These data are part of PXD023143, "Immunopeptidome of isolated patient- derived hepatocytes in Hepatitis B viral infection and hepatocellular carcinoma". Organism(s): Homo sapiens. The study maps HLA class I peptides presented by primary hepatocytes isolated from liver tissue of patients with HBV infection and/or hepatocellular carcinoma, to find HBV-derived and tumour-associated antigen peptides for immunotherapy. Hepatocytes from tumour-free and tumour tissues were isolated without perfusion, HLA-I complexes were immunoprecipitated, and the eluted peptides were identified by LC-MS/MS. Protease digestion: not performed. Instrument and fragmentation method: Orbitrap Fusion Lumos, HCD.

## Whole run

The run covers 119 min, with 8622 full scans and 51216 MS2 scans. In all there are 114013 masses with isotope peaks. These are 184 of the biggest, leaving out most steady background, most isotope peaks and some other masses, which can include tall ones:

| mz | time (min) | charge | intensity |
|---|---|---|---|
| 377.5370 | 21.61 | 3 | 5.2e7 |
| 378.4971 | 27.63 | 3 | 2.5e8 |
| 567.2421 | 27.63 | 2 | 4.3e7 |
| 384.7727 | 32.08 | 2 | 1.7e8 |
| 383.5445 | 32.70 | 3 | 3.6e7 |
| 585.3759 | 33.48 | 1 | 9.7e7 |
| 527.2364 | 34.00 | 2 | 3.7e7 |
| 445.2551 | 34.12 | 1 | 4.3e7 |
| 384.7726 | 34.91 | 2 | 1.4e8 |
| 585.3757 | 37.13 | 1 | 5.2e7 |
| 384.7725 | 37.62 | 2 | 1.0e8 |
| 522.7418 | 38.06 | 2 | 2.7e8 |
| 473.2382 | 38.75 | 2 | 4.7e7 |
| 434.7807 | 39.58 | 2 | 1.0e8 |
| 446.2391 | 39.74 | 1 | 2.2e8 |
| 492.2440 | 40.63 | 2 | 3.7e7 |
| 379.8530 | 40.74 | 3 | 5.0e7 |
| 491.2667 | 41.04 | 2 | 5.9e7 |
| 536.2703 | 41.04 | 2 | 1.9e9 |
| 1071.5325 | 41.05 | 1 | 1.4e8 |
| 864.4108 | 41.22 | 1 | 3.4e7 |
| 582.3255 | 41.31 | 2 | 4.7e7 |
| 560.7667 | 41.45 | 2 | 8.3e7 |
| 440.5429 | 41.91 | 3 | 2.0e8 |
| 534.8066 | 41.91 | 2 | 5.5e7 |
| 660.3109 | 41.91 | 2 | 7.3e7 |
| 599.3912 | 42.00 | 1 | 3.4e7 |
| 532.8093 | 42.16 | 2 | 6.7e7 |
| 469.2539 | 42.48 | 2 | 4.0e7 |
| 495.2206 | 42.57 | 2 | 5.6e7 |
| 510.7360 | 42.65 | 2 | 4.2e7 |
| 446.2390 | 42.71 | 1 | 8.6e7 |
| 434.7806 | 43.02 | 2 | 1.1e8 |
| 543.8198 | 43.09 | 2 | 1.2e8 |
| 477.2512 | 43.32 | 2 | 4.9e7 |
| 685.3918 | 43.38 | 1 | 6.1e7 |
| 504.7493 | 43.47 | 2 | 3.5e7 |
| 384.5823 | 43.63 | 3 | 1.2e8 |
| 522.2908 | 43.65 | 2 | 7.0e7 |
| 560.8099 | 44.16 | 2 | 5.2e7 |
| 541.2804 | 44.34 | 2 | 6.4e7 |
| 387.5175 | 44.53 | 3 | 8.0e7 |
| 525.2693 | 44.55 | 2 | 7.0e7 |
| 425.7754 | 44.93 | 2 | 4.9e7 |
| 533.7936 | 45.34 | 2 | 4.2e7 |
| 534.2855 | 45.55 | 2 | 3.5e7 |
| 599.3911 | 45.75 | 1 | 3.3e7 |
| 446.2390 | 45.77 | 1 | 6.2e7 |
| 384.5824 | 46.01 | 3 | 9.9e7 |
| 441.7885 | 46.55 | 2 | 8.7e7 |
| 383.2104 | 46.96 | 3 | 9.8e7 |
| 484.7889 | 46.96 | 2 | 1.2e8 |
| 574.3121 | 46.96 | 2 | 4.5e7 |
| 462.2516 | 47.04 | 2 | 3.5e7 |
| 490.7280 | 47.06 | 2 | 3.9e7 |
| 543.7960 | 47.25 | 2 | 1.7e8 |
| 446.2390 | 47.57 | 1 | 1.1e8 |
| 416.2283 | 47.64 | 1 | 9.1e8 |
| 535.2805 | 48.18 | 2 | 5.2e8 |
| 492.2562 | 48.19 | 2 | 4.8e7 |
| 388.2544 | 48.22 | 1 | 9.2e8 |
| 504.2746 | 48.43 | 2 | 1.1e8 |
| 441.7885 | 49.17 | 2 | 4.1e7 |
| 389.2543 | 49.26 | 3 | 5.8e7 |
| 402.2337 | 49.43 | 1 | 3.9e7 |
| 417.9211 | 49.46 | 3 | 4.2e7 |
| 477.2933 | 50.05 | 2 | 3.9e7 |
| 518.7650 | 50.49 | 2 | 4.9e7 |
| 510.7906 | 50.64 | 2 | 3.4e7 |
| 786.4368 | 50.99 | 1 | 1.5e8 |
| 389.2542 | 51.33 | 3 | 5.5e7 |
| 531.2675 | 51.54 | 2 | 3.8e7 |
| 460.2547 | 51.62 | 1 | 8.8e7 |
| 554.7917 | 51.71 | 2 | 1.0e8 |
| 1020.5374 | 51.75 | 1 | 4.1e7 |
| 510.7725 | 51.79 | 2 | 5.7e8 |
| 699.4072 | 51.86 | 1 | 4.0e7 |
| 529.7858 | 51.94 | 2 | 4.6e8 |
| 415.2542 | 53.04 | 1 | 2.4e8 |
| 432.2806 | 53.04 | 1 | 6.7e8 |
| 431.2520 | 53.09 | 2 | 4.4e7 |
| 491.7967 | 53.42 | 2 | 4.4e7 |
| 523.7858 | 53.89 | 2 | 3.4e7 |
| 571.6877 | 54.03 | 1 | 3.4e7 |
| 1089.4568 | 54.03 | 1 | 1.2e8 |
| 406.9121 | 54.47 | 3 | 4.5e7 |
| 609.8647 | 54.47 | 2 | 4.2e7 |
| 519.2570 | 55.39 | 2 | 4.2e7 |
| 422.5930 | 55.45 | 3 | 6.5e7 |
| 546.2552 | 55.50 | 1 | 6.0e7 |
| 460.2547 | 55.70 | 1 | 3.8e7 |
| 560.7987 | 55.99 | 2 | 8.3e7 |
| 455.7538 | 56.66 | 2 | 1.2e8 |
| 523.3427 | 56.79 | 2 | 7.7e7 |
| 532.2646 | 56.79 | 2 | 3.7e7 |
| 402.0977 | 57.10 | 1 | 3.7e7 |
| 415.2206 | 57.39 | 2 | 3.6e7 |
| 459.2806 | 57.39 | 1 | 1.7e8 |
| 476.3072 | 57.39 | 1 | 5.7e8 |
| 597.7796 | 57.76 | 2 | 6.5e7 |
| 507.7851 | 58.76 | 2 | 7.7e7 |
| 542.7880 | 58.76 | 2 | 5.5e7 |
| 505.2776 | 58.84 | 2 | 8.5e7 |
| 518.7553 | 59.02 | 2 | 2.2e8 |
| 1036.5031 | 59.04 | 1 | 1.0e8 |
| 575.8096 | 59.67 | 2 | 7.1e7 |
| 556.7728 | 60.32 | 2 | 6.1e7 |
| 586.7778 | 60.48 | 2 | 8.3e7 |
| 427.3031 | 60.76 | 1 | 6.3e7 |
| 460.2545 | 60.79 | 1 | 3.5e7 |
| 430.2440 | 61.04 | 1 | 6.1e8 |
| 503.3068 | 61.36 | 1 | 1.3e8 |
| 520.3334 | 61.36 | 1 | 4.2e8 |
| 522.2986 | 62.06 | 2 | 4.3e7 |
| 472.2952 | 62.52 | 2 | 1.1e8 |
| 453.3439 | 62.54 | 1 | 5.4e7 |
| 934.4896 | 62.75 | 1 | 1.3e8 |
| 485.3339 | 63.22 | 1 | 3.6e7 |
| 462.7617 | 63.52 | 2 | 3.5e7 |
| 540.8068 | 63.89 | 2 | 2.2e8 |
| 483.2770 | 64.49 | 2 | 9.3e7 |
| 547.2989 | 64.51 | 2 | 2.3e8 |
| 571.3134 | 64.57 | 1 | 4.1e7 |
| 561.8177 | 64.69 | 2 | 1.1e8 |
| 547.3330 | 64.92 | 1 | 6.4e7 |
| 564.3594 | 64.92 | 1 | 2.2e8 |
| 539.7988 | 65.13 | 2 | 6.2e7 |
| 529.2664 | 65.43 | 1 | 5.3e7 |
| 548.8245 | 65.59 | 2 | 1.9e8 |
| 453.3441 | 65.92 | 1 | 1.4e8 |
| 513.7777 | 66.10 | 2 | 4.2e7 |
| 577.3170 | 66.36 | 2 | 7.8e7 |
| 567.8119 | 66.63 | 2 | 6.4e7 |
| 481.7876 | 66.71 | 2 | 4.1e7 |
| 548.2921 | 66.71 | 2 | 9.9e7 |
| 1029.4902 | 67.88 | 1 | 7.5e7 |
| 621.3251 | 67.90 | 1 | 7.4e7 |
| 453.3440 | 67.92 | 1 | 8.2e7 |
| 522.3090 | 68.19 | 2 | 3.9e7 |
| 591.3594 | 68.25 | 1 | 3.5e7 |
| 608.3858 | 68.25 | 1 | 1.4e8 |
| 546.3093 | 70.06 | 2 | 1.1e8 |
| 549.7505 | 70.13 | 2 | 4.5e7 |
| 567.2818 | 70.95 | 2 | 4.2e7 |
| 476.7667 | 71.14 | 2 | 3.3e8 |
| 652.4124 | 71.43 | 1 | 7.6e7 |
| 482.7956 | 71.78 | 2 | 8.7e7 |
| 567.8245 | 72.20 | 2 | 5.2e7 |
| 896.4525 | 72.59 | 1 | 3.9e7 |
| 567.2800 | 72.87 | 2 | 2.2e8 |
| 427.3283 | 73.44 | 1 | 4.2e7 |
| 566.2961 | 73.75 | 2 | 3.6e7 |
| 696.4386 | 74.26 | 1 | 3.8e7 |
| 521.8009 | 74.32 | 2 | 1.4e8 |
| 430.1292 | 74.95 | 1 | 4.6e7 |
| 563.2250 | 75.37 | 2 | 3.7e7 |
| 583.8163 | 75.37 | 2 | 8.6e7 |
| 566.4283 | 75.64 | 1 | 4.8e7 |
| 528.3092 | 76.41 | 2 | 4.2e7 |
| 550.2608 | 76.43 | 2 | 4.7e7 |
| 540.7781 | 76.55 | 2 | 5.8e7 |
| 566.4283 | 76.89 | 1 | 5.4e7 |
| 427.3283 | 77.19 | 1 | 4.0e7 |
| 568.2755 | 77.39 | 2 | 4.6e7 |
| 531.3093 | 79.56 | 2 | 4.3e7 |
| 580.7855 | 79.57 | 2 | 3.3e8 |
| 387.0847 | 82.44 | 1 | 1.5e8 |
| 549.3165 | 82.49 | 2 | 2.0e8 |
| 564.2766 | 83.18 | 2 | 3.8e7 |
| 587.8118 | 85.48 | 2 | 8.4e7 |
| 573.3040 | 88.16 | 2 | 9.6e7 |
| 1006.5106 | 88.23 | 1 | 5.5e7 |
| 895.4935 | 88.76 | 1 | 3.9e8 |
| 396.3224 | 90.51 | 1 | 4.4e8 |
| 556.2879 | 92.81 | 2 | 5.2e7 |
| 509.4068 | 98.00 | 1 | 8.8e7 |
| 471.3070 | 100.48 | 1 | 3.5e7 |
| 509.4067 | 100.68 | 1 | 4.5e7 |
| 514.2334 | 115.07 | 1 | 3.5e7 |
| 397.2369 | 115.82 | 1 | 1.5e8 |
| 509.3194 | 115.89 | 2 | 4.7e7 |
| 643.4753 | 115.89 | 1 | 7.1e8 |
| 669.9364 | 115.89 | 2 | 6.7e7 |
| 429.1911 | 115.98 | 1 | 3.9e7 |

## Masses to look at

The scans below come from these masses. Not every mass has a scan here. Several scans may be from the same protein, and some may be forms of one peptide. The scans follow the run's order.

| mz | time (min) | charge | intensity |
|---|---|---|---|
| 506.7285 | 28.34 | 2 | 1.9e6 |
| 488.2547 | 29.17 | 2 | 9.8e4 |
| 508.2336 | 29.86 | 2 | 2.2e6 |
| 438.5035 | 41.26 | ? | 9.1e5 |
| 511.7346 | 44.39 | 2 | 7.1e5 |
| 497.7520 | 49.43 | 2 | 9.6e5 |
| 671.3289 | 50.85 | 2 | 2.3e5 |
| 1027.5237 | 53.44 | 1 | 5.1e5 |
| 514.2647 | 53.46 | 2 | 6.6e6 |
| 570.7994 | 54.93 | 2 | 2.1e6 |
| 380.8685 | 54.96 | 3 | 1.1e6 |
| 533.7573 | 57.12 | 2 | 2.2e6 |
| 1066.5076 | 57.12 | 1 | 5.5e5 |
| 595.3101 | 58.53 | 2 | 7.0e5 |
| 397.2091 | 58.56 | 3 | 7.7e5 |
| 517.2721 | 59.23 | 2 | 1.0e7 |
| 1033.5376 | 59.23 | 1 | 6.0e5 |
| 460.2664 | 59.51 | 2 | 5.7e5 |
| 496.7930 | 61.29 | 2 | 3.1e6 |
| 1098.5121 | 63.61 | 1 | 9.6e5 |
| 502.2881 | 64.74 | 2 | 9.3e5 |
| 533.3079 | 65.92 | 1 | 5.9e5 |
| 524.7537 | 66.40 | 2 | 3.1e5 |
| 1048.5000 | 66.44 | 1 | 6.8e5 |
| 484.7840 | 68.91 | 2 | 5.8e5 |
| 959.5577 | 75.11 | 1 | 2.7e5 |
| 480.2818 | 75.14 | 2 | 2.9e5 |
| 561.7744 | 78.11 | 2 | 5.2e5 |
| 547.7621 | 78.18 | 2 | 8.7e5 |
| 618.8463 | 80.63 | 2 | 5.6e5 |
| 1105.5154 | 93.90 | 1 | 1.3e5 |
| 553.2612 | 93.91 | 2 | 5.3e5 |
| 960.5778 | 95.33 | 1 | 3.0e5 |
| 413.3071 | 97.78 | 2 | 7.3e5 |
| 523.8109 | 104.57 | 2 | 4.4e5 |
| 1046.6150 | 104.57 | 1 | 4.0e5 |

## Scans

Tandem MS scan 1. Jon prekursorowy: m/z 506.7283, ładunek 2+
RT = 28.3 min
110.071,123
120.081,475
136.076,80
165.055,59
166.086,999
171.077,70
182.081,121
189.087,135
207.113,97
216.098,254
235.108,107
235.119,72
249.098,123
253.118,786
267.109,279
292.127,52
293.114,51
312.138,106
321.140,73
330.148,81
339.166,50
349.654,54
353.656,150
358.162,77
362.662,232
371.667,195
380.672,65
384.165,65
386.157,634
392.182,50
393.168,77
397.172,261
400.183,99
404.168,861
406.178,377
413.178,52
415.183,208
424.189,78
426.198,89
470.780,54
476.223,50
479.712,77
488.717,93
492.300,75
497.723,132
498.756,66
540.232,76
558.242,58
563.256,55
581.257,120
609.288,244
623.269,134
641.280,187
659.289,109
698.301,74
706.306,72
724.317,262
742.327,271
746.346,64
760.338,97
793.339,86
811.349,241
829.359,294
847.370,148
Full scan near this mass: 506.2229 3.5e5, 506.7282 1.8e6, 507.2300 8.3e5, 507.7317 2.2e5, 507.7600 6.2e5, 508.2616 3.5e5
Top hit: EHHPGTTSF
ID confidence: 99%
From: Sodium-coupled neutral amino acid transporter 4 (SLC38A4, Q969I6)
Interpreted peaks:
166.086: y1
253.118: y2
609.288: y6
746.346: y7
267.109: b2
404.168: b3
558.242: b5
659.289: b6
330.148: b6^2
760.338: b7
380.672: b7^2
847.370: b8
424.189: b8^2
235.108: y2-H2O
249.098: b2-H2O
386.157: b3-H2O
540.232: b5-H2O
641.280: b6-H2O
321.140: b6-H2O^2
742.327: b7-H2O
371.667: b7-H2O^2
829.359: b8-H2O
415.183: b8-H2O^2
497.723: p-H2O^2
171.077: internal-TS-H2O
189.087: internal-TS
235.119: internal-HP
110.071: H immonium
120.081: F immonium

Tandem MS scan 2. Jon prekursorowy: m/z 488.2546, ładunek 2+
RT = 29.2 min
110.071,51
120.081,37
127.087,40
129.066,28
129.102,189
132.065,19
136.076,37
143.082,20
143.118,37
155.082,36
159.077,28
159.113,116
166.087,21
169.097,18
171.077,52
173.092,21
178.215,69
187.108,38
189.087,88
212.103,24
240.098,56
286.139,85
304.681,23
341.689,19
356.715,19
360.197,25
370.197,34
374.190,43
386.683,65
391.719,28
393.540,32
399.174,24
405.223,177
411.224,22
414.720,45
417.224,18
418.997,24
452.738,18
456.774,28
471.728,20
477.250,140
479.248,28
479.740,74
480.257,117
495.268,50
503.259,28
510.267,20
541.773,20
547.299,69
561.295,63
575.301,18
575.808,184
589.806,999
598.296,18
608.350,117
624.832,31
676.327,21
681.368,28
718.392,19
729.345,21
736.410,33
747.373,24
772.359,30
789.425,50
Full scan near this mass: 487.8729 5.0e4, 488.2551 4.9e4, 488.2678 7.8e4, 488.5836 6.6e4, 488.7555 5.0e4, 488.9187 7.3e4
Top hit: (pyro)-QQQKSRAF
ID confidence: 90%
From: Sodium/calcium exchanger 1 (SLC8A1, P32418)
Interpreted peaks:
166.087: y1
480.257: y4
608.350: y5
304.681: y5^2
736.410: y6
240.098: b2
370.197: b6^2
360.197: y6-NH3^2
212.103: a2
479.248: p-H2O^2
479.740: p-NH3^2
120.081: F immonium

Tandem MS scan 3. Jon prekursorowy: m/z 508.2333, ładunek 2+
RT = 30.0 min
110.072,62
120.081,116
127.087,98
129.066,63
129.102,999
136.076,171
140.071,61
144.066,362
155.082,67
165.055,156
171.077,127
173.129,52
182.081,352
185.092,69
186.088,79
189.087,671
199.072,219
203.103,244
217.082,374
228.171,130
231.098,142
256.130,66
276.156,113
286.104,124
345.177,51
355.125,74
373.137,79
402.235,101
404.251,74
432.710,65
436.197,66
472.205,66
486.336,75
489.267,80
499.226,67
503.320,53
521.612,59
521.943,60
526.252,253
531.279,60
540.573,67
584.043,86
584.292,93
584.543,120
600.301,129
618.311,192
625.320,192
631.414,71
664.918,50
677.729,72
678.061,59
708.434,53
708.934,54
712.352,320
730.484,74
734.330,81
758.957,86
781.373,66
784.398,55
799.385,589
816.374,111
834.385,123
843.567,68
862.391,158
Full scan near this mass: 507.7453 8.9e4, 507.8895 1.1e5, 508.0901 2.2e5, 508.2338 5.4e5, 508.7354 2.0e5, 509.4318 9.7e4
Top hit: DTSSVKSEY
ID confidence: 99%
From: NHS-like protein 1 (NHSL1, Q5SYE7)
Interpreted peaks:
182.081: y1
526.252: y4
625.320: y5
712.352: y6
799.385: y7
217.082: b2
618.311: b6
834.385: b8
781.373: y7-H2O
199.072: b2-H2O
286.104: b3-H2O
373.137: b4-H2O
472.205: b5-H2O
600.301: b6-H2O
816.374: b8-H2O
189.087: a2
499.226: p-H2O^2
228.171: internal-VK
345.177: internal-KSE
402.235: internal-SSVK
136.076: Y immonium

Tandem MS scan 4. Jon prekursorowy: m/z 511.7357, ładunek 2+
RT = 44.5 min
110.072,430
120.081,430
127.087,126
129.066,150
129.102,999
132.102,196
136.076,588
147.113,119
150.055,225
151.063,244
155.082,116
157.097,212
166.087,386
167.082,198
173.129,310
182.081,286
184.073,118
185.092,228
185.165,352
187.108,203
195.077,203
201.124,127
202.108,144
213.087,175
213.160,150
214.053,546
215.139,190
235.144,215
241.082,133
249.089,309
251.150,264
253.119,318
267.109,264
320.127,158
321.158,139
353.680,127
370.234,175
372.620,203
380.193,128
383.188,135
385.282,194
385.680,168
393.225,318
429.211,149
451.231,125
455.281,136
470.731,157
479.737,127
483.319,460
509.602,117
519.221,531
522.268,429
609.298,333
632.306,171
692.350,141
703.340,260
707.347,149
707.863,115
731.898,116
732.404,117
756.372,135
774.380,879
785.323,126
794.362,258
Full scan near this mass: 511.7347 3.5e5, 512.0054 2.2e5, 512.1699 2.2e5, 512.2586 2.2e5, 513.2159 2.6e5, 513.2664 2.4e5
Top hit: TM(ox)AAIHESF
ID confidence: 99%
From: Islet cell autoantigen 1 (ICA1, Q05084)
Interpreted peaks:
166.087: y1
253.119: y2
519.221: y4
632.306: y5
703.340: y6
774.380: y7
249.089: b2
320.127: b3
321.158: b6^2
385.680: b7^2
756.372: y7-H2O
185.092: b2-CH4SO
479.737: p-CH4SO^2
380.193: internal-IHE
393.225: internal-AAIH
451.231: internal-AIHE
110.072: H immonium
120.081: F immonium

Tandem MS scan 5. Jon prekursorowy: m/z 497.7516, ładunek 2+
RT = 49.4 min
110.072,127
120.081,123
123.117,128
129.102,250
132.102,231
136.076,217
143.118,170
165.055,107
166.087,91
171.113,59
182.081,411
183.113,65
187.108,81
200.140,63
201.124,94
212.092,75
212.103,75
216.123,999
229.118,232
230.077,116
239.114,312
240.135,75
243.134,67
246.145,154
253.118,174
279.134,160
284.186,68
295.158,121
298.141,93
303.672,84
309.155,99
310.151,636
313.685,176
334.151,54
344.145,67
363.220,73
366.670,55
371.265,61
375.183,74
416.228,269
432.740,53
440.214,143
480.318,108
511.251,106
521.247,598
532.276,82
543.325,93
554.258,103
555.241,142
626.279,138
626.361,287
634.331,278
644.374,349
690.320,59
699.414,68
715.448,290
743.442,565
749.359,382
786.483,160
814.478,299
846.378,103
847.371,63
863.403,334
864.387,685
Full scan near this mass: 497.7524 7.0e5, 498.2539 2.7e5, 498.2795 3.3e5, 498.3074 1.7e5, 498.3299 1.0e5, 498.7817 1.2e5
Top hit: THAPNLDNI
ID confidence: 99%
From: Protein NDRG2 (NDRG2, Q9UN36)
Interpreted peaks:
132.102: y1
246.145: y2
239.114: b2
310.151: b3
521.247: b5
634.331: b6
749.359: b7
375.183: b7^2
863.403: b8
229.118: y2-NH3
344.145: y3-NH3
309.155: b6-NH3^2
366.670: b7-NH3^2
846.378: b8-NH3
440.214: internal-PNLD
554.258: internal-PNLDN
110.072: H immonium

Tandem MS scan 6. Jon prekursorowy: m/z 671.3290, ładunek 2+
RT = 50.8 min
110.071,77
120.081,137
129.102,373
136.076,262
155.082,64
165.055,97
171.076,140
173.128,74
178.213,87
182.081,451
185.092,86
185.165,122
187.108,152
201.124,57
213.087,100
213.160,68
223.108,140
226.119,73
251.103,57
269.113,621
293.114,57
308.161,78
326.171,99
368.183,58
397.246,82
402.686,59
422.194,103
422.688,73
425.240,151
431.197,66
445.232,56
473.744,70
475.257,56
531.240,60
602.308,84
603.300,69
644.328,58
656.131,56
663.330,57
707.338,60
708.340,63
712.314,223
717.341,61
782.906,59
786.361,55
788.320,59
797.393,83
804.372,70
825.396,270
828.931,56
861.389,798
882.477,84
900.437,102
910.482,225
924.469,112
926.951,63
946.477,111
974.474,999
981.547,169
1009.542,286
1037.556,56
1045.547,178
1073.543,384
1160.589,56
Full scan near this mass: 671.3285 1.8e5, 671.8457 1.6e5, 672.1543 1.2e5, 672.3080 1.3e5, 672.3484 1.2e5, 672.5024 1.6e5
Top hit: RM(ox)IGENSGLVSY
ID confidence: 99%
From: EPM2A-interacting protein 1 (EPM2AIP1, Q7L775)
Interpreted peaks:
182.081: y1
269.113: y2
368.183: y3
603.300: b5
717.341: b6
804.372: b7
402.686: b7^2
861.389: b8
431.197: b8^2
974.474: b9
1073.543: b10
1160.589: b11
251.103: y2-H2O
786.361: b7-H2O
797.393: b8-CH4SO
422.194: b8-H2O^2
422.688: b8-NH3^2
910.482: b9-CH4SO
1009.542: b10-CH4SO
946.477: a9
1045.547: a10
185.165: internal-LV-CO
187.108: internal-VS
213.160: internal-LV
136.076: Y immonium

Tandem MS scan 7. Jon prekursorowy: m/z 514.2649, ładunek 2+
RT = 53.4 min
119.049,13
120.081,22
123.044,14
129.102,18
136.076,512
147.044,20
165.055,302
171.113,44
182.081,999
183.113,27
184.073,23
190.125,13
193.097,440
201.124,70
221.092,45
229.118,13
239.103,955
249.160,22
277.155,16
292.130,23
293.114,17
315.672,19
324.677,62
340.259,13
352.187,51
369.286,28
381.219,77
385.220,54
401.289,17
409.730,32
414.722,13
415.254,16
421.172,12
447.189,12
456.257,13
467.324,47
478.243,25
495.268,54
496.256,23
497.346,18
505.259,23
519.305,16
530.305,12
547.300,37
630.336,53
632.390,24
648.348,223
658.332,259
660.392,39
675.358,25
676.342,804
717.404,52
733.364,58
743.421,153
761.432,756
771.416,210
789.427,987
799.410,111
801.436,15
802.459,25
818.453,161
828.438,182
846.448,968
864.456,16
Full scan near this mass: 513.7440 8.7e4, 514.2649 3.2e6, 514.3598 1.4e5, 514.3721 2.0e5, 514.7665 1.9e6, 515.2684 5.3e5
Top hit: EVRAGYLGY
ID confidence: 99%
From: Integrin alpha-L (ITGAL, P20701)
Interpreted peaks:
182.081: y1
239.103: y2
352.187: y3
799.410: y7
229.118: b2
385.220: b3
456.257: b4
676.342: b6
789.427: b7
846.448: b8
221.092: y2-H2O
495.268: b5-H2O
496.256: b5-NH3
658.332: b6-H2O
771.416: b7-H2O
828.438: b8-H2O
414.722: b8-H2O^2
201.124: a2
648.348: a6
761.432: a7
818.453: a8
505.259: p-H2O^2
171.113: internal-LG
249.160: internal-YL-CO
277.155: internal-YL
292.130: internal-AGY
136.076: Y immonium

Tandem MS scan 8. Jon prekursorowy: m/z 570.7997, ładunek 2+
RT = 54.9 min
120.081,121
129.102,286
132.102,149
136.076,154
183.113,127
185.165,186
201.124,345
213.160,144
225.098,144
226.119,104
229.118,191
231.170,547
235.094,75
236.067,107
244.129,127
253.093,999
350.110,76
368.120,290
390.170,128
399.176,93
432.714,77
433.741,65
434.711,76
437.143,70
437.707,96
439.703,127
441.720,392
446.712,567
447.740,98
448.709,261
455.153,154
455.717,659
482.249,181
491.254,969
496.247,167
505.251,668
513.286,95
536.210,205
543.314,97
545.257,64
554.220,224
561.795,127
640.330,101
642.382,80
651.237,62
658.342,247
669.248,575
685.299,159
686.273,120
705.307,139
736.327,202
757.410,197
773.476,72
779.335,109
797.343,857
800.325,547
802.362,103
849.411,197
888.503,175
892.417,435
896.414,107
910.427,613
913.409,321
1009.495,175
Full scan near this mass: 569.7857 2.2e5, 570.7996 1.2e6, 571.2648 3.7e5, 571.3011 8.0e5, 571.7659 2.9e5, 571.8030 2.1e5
Top hit: DHDSVDKIVI
ID confidence: 99%
From: Heterogeneous nuclear ribonucleoprotein A1 (HNRNPA1, P09651) (or a close relative)
Interpreted peaks:
132.102: y1
231.170: y2
773.476: y7
888.503: y8
513.286: y9^2
253.093: b2
368.120: b3
455.153: b4
554.220: b5
669.248: b6
797.343: b7
399.176: b7^2
910.427: b8
455.717: b8^2
1009.495: b9
505.251: b9^2
213.160: y2-H2O
350.110: b3-H2O
437.143: b4-H2O
536.210: b5-H2O
651.237: b6-H2O
779.335: b7-H2O
390.170: b7-H2O^2
892.417: b8-H2O
446.712: b8-H2O^2
496.247: b9-H2O^2
225.098: a2
561.795: p-H2O^2
244.129: internal-DK

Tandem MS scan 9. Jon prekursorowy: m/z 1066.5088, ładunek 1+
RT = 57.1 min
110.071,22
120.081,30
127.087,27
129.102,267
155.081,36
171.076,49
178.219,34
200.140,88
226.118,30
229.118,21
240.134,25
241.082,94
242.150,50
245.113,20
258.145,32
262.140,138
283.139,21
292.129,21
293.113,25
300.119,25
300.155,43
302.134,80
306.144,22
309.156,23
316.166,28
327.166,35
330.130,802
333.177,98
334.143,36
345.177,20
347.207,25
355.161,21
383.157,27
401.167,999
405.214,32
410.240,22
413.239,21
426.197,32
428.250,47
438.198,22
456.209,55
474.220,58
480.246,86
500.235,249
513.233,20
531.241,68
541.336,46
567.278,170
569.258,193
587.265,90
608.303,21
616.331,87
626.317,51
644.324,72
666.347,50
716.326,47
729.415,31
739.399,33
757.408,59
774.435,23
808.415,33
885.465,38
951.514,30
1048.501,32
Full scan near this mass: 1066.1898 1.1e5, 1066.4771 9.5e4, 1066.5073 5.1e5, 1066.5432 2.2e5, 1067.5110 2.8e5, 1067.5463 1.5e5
Top hit: (ac)-TDAAVSFAKD
ID confidence: 99%
From: ADP/ATP translocase 2 (SLC25A5, P05141)
Interpreted peaks:
262.140: y2
333.177: y3
480.246: y4
567.278: y5
666.347: y6
808.415: y8
330.130: b3
401.167: b4
500.235: b5
587.265: b6
569.258: b6-H2O
716.326: b7-H2O
302.134: a3
1048.501: p-H2O
200.140: internal-AK
240.134: internal-AVS-H2O
242.150: internal-AAV
258.145: internal-AVS
306.144: internal-SFA
347.207: internal-FAK
405.214: internal-AVSF
120.081: F immonium

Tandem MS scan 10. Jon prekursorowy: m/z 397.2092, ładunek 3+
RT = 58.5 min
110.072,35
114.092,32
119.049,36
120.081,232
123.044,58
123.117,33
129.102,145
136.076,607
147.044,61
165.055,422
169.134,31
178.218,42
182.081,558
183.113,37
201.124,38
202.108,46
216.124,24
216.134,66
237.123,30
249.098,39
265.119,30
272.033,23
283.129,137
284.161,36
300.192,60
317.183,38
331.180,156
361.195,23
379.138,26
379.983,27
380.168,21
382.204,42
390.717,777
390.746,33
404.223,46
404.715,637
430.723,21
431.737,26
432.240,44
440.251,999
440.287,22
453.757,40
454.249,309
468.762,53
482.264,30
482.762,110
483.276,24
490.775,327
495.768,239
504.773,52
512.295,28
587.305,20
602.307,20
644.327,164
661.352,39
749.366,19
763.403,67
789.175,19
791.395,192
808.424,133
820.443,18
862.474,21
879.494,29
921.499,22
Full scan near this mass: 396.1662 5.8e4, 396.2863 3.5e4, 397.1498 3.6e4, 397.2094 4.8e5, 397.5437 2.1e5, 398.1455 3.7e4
Top hit: RSRGFGFVTY
ID confidence: 90%
From: Heterogeneous nuclear ribonucleoprotein A1 (HNRNPA1, P09651) (or a close relative)
Interpreted peaks:
182.081: y1
283.129: y2
661.352: b6
331.180: b6^2
808.424: b7
404.715: b7^2
454.249: b8^2
504.773: b9^2
265.119: y2-H2O
587.305: b5-NH3
644.327: b6-NH3
791.395: b7-NH3
495.768: b9-H2O^2
183.113: internal-VT-H2O
201.124: internal-VT
120.081: F immonium
136.076: Y immonium

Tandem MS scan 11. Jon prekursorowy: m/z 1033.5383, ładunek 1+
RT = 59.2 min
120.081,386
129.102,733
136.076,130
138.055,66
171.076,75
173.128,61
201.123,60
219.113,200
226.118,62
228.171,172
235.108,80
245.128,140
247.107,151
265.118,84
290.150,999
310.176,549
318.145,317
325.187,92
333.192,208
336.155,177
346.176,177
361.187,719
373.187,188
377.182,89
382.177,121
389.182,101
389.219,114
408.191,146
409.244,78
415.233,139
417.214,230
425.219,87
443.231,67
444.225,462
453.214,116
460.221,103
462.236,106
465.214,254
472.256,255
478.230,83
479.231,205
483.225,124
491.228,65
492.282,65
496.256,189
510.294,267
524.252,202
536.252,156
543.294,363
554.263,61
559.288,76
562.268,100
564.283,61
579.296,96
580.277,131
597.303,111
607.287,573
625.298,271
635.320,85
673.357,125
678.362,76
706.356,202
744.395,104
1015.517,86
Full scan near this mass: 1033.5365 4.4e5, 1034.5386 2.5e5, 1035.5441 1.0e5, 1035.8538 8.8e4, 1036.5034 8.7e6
Top hit: AAFAYTVKY
ID confidence: 99%
From: Ubiquitin-conjugating enzyme E2 J2 (UBE2J2, Q8N2K1)
Interpreted peaks:
310.176: y2
409.244: y3
510.294: y4
673.357: y5
744.395: y6
290.150: b3
361.187: b4
524.252: b5
625.298: b6
492.282: y4-H2O
607.287: b6-H2O
706.356: b7-H2O
333.192: a4
496.256: a5
597.303: a6
1015.517: p-H2O
318.145: internal-AYT-H2O
336.155: internal-AYT
382.177: internal-FAY
453.214: internal-AFAY
483.225: internal-FAYT
120.081: F immonium
136.076: Y immonium

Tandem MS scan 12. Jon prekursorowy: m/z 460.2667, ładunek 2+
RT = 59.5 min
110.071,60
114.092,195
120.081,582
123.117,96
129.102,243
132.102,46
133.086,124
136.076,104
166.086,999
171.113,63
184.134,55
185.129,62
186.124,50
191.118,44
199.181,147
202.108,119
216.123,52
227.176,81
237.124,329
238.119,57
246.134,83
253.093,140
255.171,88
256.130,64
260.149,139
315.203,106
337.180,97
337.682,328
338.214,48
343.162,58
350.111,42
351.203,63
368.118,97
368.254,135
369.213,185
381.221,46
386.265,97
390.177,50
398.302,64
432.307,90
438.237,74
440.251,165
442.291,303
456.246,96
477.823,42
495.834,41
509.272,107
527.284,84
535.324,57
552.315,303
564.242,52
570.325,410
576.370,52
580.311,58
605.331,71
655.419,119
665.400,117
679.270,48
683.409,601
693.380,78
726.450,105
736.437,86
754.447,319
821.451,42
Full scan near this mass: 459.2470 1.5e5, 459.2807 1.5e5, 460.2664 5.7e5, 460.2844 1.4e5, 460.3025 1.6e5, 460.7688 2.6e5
Top hit: KVSPGTLAF
ID confidence: 99%
From: Sodium/calcium exchanger 1 (SLC8A1, P32418)
Interpreted peaks:
166.086: y1
237.124: y2
605.331: y6
315.203: b3
570.325: b6
683.409: b7
754.447: b8
552.315: b6-H2O
665.400: b7-H2O
736.437: b8-H2O
369.213: b8-NH3^2
726.450: a8
185.129: internal-LA
238.119: internal-PGT-H2O
256.130: internal-PGT
343.162: internal-SPGT
440.251: internal-PGTLA
120.081: F immonium

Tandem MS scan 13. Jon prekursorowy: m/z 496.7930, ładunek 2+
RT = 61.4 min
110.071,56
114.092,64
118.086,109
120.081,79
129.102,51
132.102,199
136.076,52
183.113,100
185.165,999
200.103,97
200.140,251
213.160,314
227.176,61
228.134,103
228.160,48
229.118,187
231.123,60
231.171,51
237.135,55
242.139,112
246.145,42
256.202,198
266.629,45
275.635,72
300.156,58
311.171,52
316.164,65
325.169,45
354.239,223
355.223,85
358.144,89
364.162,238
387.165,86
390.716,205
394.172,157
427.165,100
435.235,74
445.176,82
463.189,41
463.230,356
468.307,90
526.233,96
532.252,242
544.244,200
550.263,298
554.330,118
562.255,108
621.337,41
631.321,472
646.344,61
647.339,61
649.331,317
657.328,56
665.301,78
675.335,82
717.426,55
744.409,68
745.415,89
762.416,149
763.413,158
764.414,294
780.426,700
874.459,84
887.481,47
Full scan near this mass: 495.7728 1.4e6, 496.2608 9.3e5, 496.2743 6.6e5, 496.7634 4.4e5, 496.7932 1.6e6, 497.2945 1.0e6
Top hit: VLPEHVSVL
ID confidence: 95%
From: EPM2A-interacting protein 1 (EPM2AIP1, Q7L775)
Interpreted peaks:
132.102: y1
231.171: y2
554.330: y5
780.426: y7
390.716: y7^2
213.160: b2
762.416: b7
114.092: y1-H2O
744.409: b7-H2O
185.165: a2
364.162: internal-PEH
463.230: internal-PEHV
550.263: internal-PEHVS
649.331: internal-PEHVSV
110.071: H immonium

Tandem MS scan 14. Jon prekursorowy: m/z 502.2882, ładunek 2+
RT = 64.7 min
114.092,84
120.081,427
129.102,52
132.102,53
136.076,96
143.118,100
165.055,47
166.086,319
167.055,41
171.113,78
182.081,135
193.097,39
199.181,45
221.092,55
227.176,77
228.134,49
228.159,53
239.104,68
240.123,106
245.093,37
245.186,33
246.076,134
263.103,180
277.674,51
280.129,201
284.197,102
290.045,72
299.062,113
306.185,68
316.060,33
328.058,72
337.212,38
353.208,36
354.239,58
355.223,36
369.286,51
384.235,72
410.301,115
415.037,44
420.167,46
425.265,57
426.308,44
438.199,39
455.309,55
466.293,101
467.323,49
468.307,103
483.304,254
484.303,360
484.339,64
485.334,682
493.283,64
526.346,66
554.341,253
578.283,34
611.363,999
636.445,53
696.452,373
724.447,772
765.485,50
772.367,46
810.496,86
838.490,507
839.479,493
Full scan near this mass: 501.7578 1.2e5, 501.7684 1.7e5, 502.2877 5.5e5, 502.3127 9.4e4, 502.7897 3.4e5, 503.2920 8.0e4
Top hit: RQVVAGLNF
ID confidence: 99%
From: Kininogen-1 (KNG1, P01042)
Interpreted peaks:
166.086: y1
280.129: y2
384.235: b3
483.304: b4
554.341: b5
277.674: b5^2
611.363: b6
306.185: b6^2
724.447: b7
838.490: b8
263.103: y2-NH3
455.309: a4
526.346: a5
696.452: a7
810.496: a8
493.283: p-H2O^2
143.118: internal-VA-CO
171.113: internal-VA
228.134: internal-QV
120.081: F immonium

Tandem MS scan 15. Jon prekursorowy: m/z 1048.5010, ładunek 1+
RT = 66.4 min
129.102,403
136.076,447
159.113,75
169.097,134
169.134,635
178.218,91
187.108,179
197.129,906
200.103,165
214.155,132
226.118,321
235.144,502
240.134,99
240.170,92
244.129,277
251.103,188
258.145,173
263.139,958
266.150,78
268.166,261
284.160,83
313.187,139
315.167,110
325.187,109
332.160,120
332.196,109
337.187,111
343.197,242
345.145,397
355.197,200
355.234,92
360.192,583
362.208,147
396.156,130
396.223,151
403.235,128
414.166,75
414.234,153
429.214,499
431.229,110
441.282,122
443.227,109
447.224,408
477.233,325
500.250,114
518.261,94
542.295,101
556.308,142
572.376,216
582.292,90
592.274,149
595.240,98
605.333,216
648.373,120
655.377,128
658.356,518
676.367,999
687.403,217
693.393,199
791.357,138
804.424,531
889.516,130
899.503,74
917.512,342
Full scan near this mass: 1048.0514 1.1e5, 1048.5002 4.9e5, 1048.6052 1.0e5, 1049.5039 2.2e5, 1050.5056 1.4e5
Top hit: SVAPVYSYY
ID confidence: 90%
From: Adipocyte enhancer-binding protein 1 (AEBP1, Q8IUX7)
Interpreted peaks:
345.145: y2
595.240: y4
791.357: y6
187.108: b2
258.145: b3
355.197: b4
414.166: y3-H2O
337.187: b4-H2O
159.113: a2
136.076: Y immonium
Probably mixed in: YVVDKAQLL (1+), giving b2 263.139, b3 362.208, b4 477.233, y5 572.376, b5 605.333, b6 676.367, y6 687.403, b7 804.424, b8 917.512

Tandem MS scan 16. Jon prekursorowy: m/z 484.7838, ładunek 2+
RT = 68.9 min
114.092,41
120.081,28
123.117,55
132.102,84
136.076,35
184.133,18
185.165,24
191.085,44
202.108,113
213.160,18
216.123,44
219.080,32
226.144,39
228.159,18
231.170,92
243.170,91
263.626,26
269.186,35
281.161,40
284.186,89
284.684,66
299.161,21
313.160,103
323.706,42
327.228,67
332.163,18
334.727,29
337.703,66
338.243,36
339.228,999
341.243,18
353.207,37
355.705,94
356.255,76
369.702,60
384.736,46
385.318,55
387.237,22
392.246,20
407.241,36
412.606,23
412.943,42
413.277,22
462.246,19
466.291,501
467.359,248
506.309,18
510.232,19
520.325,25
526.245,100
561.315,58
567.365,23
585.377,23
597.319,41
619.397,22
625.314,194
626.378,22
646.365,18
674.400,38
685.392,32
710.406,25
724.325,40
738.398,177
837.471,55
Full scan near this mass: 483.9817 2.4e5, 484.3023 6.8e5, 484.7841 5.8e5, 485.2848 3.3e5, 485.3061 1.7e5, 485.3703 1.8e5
Top hit: M(ox)ALGHVIVL
ID confidence: 99%
From: Integrator complex subunit 10 (INTS10, Q9NVR2)
Interpreted peaks:
132.102: y1
231.170: y2
219.080: b2
332.163: b3
526.245: b5
263.626: b5^2
625.314: b6
313.160: b6^2
738.398: b7
369.702: b7^2
837.471: b8
114.092: y1-H2O
213.160: y2-H2O
462.246: b5-CH4SO
561.315: b6-CH4SO
674.400: b7-CH4SO
191.085: a2
597.319: a6
710.406: a7
407.241: internal-LGHV

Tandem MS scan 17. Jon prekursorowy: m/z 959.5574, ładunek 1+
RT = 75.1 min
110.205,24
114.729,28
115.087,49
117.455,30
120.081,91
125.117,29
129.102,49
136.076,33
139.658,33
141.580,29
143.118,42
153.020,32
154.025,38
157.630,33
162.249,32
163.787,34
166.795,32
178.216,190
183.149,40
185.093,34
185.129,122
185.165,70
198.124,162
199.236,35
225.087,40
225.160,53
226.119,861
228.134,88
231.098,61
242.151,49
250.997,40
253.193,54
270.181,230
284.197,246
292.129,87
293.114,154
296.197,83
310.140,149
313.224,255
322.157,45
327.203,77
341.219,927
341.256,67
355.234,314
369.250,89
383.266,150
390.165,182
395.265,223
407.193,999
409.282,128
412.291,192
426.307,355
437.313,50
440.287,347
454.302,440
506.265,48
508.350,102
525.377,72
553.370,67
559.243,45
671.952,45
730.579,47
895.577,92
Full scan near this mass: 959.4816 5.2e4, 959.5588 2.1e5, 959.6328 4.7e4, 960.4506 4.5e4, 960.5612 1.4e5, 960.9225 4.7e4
Top hit: IAVGLVPQY
ID confidence: 99%
From: SPRY domain-containing protein 3 (SPRYD3, Q8NCJ5)
Interpreted peaks:
310.140: y2
407.193: y3
506.265: y4
185.129: b2
284.197: b3
341.219: b4
454.302: b5
553.370: b6
292.129: y2-H2O
313.224: a4
426.307: a5
525.377: a6
228.134: internal-AVG
270.181: internal-VGL
369.250: internal-VGLV
136.076: Y immonium

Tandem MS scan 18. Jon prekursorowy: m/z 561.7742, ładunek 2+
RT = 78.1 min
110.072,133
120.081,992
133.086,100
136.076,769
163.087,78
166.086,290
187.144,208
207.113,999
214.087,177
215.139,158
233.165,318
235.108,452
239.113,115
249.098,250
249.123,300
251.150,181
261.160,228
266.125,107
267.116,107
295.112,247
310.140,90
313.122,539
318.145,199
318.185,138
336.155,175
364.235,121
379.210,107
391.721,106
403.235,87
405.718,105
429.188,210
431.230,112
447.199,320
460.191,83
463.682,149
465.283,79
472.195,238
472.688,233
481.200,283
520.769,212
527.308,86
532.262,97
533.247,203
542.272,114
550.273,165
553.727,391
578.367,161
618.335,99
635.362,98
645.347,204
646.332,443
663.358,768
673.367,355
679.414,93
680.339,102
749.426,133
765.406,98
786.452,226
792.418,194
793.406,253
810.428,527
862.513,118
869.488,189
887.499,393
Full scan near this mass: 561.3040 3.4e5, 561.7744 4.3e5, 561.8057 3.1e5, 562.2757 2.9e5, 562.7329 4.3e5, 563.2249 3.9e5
Top hit: QHIGNIFM(ox)F
ID confidence: 99%
From: Thioredoxin-related transmembrane protein 2 (TMX2, Q9Y320)
Interpreted peaks:
166.086: y1
313.122: y2
460.191: y3
266.125: b2
379.210: b3
550.273: b5
663.358: b6
810.428: b7
405.718: b7^2
249.123: y2-CH4SO
295.112: y2-H2O
680.339: y6-CH4SO
249.098: b2-NH3
532.262: b5-H2O
533.247: b5-NH3
645.347: b6-H2O
646.332: b6-NH3
792.418: b7-H2O
793.406: b7-NH3
635.362: a6
110.072: H immonium
120.081: F immonium

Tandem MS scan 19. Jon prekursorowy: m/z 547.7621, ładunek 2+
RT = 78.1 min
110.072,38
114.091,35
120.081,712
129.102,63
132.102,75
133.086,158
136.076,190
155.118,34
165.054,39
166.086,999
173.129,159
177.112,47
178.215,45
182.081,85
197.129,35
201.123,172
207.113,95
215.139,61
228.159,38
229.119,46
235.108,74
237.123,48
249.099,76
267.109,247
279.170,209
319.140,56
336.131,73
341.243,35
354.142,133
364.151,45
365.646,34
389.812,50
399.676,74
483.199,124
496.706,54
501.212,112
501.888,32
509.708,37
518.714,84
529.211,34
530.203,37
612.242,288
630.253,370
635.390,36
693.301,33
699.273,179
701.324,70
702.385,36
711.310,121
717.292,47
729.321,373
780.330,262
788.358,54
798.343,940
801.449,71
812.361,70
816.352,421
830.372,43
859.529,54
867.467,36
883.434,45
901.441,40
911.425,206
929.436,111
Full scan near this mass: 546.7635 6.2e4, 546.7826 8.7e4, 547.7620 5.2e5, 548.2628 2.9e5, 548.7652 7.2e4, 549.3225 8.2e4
Top hit: EHSFEVSLF
ID confidence: 99%
From: Cell division cycle and apoptosis regulator protein 1 (CCAR1, Q8IX12)
Interpreted peaks:
166.086: y1
279.170: y2
267.109: b2
354.142: b3
501.212: b4
630.253: b5
729.321: b6
816.352: b7
929.436: b8
249.099: b2-H2O
336.131: b3-H2O
483.199: b4-H2O
612.242: b5-H2O
711.310: b6-H2O
798.343: b7-H2O
399.676: b7-H2O^2
911.425: b8-H2O
701.324: a6
788.358: a7
901.441: a8
173.129: internal-SL-CO
201.123: internal-SL
207.113: internal-SF-CO
229.119: internal-EV
235.108: internal-SF
364.151: internal-SFE
110.072: H immonium
120.081: F immonium

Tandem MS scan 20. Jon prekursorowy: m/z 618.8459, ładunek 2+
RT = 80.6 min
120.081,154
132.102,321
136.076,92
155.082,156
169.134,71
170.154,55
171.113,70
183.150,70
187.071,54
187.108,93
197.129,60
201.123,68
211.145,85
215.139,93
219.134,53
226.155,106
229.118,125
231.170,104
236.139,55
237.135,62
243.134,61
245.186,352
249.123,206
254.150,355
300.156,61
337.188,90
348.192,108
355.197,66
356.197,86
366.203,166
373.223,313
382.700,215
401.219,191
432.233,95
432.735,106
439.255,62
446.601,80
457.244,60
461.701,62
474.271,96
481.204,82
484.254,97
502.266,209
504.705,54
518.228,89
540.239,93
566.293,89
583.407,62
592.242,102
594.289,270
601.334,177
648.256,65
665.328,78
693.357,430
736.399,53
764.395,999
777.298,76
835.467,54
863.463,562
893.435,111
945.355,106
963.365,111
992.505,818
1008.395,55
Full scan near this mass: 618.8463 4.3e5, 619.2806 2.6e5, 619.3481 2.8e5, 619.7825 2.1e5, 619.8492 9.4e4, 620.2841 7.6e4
Top hit: VHEDIVAVELL
ID confidence: 99%
From: Exosome complex exonuclease RRP44 (DIS3, Q9Y2L1)
Interpreted peaks:
132.102: y1
245.186: y2
237.135: b2
481.204: b4
594.289: b5
693.357: b6
764.395: b7
382.700: b7^2
863.463: b8
432.233: b8^2
992.505: b9
566.293: a5
736.399: a7
835.467: a8
171.113: internal-VA
201.123: internal-DI-CO
215.139: internal-EL-CO
229.118: internal-DI
243.134: internal-EL
300.156: internal-AVE

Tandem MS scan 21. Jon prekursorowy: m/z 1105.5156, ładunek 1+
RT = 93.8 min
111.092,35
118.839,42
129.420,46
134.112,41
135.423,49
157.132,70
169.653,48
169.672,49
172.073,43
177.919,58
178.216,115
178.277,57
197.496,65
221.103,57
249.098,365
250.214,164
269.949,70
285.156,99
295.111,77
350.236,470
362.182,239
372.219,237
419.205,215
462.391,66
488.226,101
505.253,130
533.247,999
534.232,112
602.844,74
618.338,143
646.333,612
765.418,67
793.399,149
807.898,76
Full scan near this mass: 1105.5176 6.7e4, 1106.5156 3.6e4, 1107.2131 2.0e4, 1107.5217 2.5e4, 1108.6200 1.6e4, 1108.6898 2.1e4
Compared with scan 18, this peptide measures about 17.03 Da lighter. Shifted by that mass: that scan's b2 to 249.098, b3 to 362.182, b5 to 533.247, b6 to 646.333, b7 to 793.399.
Top hit: (pyro)-QHIGNIFM(ox)F
ID confidence: 99%
From: Thioredoxin-related transmembrane protein 2 (TMX2, Q9Y320)
Interpreted peaks:
249.098: b2
362.182: b3
419.205: b4
533.247: b5
646.333: b6
793.399: b7
295.111: y2-H2O
221.103: a2
505.253: a5
618.338: a6
172.073: internal-GN
285.156: internal-IGN

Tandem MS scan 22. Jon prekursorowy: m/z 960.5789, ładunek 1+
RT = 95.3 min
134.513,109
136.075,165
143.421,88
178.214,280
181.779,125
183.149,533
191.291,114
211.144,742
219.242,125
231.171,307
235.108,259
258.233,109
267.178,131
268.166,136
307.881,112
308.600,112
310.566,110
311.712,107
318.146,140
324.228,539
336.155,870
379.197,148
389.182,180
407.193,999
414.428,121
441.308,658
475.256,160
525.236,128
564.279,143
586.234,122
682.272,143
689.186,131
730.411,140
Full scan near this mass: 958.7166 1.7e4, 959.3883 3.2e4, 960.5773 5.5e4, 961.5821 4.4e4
Top hit: TAYAIPILV
ID confidence: 98%
From: Sodium-coupled neutral amino acid transporter 4 (SLC38A4, Q969I6)
Interpreted peaks:
231.171: y2
441.308: y4
336.155: b3
407.193: b4
730.411: b7
389.182: b4-H2O
379.197: a4
183.149: internal-IP-CO
211.144: internal-IP
235.108: internal-AY
324.228: internal-IPI
136.075: Y immonium

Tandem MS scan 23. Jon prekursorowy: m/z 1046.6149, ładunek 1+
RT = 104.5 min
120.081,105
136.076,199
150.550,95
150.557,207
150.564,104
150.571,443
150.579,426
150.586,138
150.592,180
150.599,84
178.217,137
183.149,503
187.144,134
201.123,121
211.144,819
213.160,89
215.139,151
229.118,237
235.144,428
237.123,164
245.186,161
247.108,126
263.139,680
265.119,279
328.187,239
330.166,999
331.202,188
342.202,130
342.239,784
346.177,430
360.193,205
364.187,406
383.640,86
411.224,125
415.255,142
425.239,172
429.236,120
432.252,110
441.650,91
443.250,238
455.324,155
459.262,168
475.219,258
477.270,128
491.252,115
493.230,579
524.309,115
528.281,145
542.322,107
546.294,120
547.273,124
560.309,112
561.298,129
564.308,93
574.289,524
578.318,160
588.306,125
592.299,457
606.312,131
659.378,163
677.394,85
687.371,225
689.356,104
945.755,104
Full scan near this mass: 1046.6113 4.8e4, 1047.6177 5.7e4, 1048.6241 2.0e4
Top hit: VYTLDIPLL
ID confidence: 99%
From: Sodium-coupled neutral amino acid transporter 4 (SLC38A4, Q969I6)
Interpreted peaks:
245.186: y2
342.239: y3
455.324: y4
263.139: b2
364.187: b3
477.270: b4
592.299: b5
459.262: b4-H2O
574.289: b5-H2O
687.371: b6-H2O
235.144: a2
330.166: internal-TLD
342.202: internal-LDI
443.250: internal-TLDI
493.230: internal-YTLD
136.076: Y immonium

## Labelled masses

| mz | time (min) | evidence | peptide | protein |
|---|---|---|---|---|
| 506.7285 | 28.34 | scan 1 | EHHPGTTSF | SLC38A4 |
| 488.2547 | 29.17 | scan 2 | (pyro)-QQQKSRAF | SLC8A1 |
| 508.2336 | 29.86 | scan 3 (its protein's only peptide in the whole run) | DTSSVKSEY | NHSL1 (rests on one peptide) |
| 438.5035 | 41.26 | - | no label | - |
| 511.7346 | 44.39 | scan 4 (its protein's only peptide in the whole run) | TM(ox)AAIHESF | ICA1 (rests on one peptide) |
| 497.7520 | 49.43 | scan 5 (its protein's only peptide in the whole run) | THAPNLDNI | NDRG2 (rests on one peptide) |
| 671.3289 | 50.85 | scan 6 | RM(ox)IGENSGLVSY | EPM2AIP1 |
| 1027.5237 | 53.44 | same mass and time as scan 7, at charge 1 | EVRAGYLGY | ITGAL |
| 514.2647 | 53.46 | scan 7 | EVRAGYLGY | ITGAL |
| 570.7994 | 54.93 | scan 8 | DHDSVDKIVI | HNRNPA1 (or a close relative) |
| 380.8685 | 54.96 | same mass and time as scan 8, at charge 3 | DHDSVDKIVI | HNRNPA1 (or a close relative) |
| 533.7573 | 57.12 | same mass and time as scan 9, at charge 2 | (ac)-TDAAVSFAKD | SLC25A5 |
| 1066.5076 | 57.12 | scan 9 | (ac)-TDAAVSFAKD | SLC25A5 |
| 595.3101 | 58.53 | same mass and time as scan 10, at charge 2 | RSRGFGFVTY | HNRNPA1 (or a close relative) |
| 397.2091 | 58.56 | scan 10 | RSRGFGFVTY | HNRNPA1 (or a close relative) |
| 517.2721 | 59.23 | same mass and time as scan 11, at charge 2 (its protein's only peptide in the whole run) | AAFAYTVKY | UBE2J2 (rests on one peptide) |
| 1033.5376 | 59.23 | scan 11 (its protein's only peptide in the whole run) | AAFAYTVKY | UBE2J2 (rests on one peptide) |
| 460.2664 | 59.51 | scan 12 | KVSPGTLAF | SLC8A1 |
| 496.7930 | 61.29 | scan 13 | VLPEHVSVL | EPM2AIP1 |
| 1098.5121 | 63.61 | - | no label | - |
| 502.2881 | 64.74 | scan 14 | RQVVAGLNF | KNG1 |
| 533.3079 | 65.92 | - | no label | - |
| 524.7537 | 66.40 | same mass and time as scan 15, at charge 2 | SVAPVYSYY | AEBP1 |
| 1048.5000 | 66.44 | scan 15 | SVAPVYSYY | AEBP1 |
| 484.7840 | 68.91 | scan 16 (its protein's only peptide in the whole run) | M(ox)ALGHVIVL | INTS10 (rests on one peptide) |
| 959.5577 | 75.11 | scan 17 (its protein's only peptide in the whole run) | IAVGLVPQY | SPRYD3 (rests on one peptide) |
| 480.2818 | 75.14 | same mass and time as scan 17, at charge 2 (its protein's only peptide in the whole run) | IAVGLVPQY | SPRYD3 (rests on one peptide) |
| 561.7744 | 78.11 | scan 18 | QHIGNIFM(ox)F | TMX2 |
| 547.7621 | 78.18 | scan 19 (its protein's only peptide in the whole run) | EHSFEVSLF | CCAR1 (rests on one peptide) |
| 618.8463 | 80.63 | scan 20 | VHEDIVAVELL | DIS3 |
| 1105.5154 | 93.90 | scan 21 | (pyro)-QHIGNIFM(ox)F | TMX2 |
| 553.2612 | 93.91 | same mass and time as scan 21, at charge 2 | (pyro)-QHIGNIFM(ox)F | TMX2 |
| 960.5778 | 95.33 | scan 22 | TAYAIPILV | SLC38A4 |
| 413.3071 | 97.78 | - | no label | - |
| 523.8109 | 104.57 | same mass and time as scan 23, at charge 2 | VYTLDIPLL | SLC38A4 |
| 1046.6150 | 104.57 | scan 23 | VYTLDIPLL | SLC38A4 |

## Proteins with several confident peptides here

- Scans 1, 22 and 23: 3 peptides of Sodium-coupled neutral amino acid transporter 4 (SLC38A4, Q969I6). These scans cover residues 69-77, 332-340 and 405-413 of its 547 residues.
- Scans 2 and 12: 2 peptides of Sodium/calcium exchanger 1 (SLC8A1, P32418). These scans cover residues 356-363 and 901-909 of its 973 residues.
- Scans 6 and 13: 2 peptides of EPM2A-interacting protein 1 (EPM2AIP1, Q7L775). These scans cover residues 132-140 and 251-262 of its 607 residues.
- Scans 8 and 10: 2 peptides of Heterogeneous nuclear ribonucleoprotein A1 (HNRNPA1, P09651). These scans cover residues 53-62 and 155-164 of its 372 residues. Each could also come from a close relative.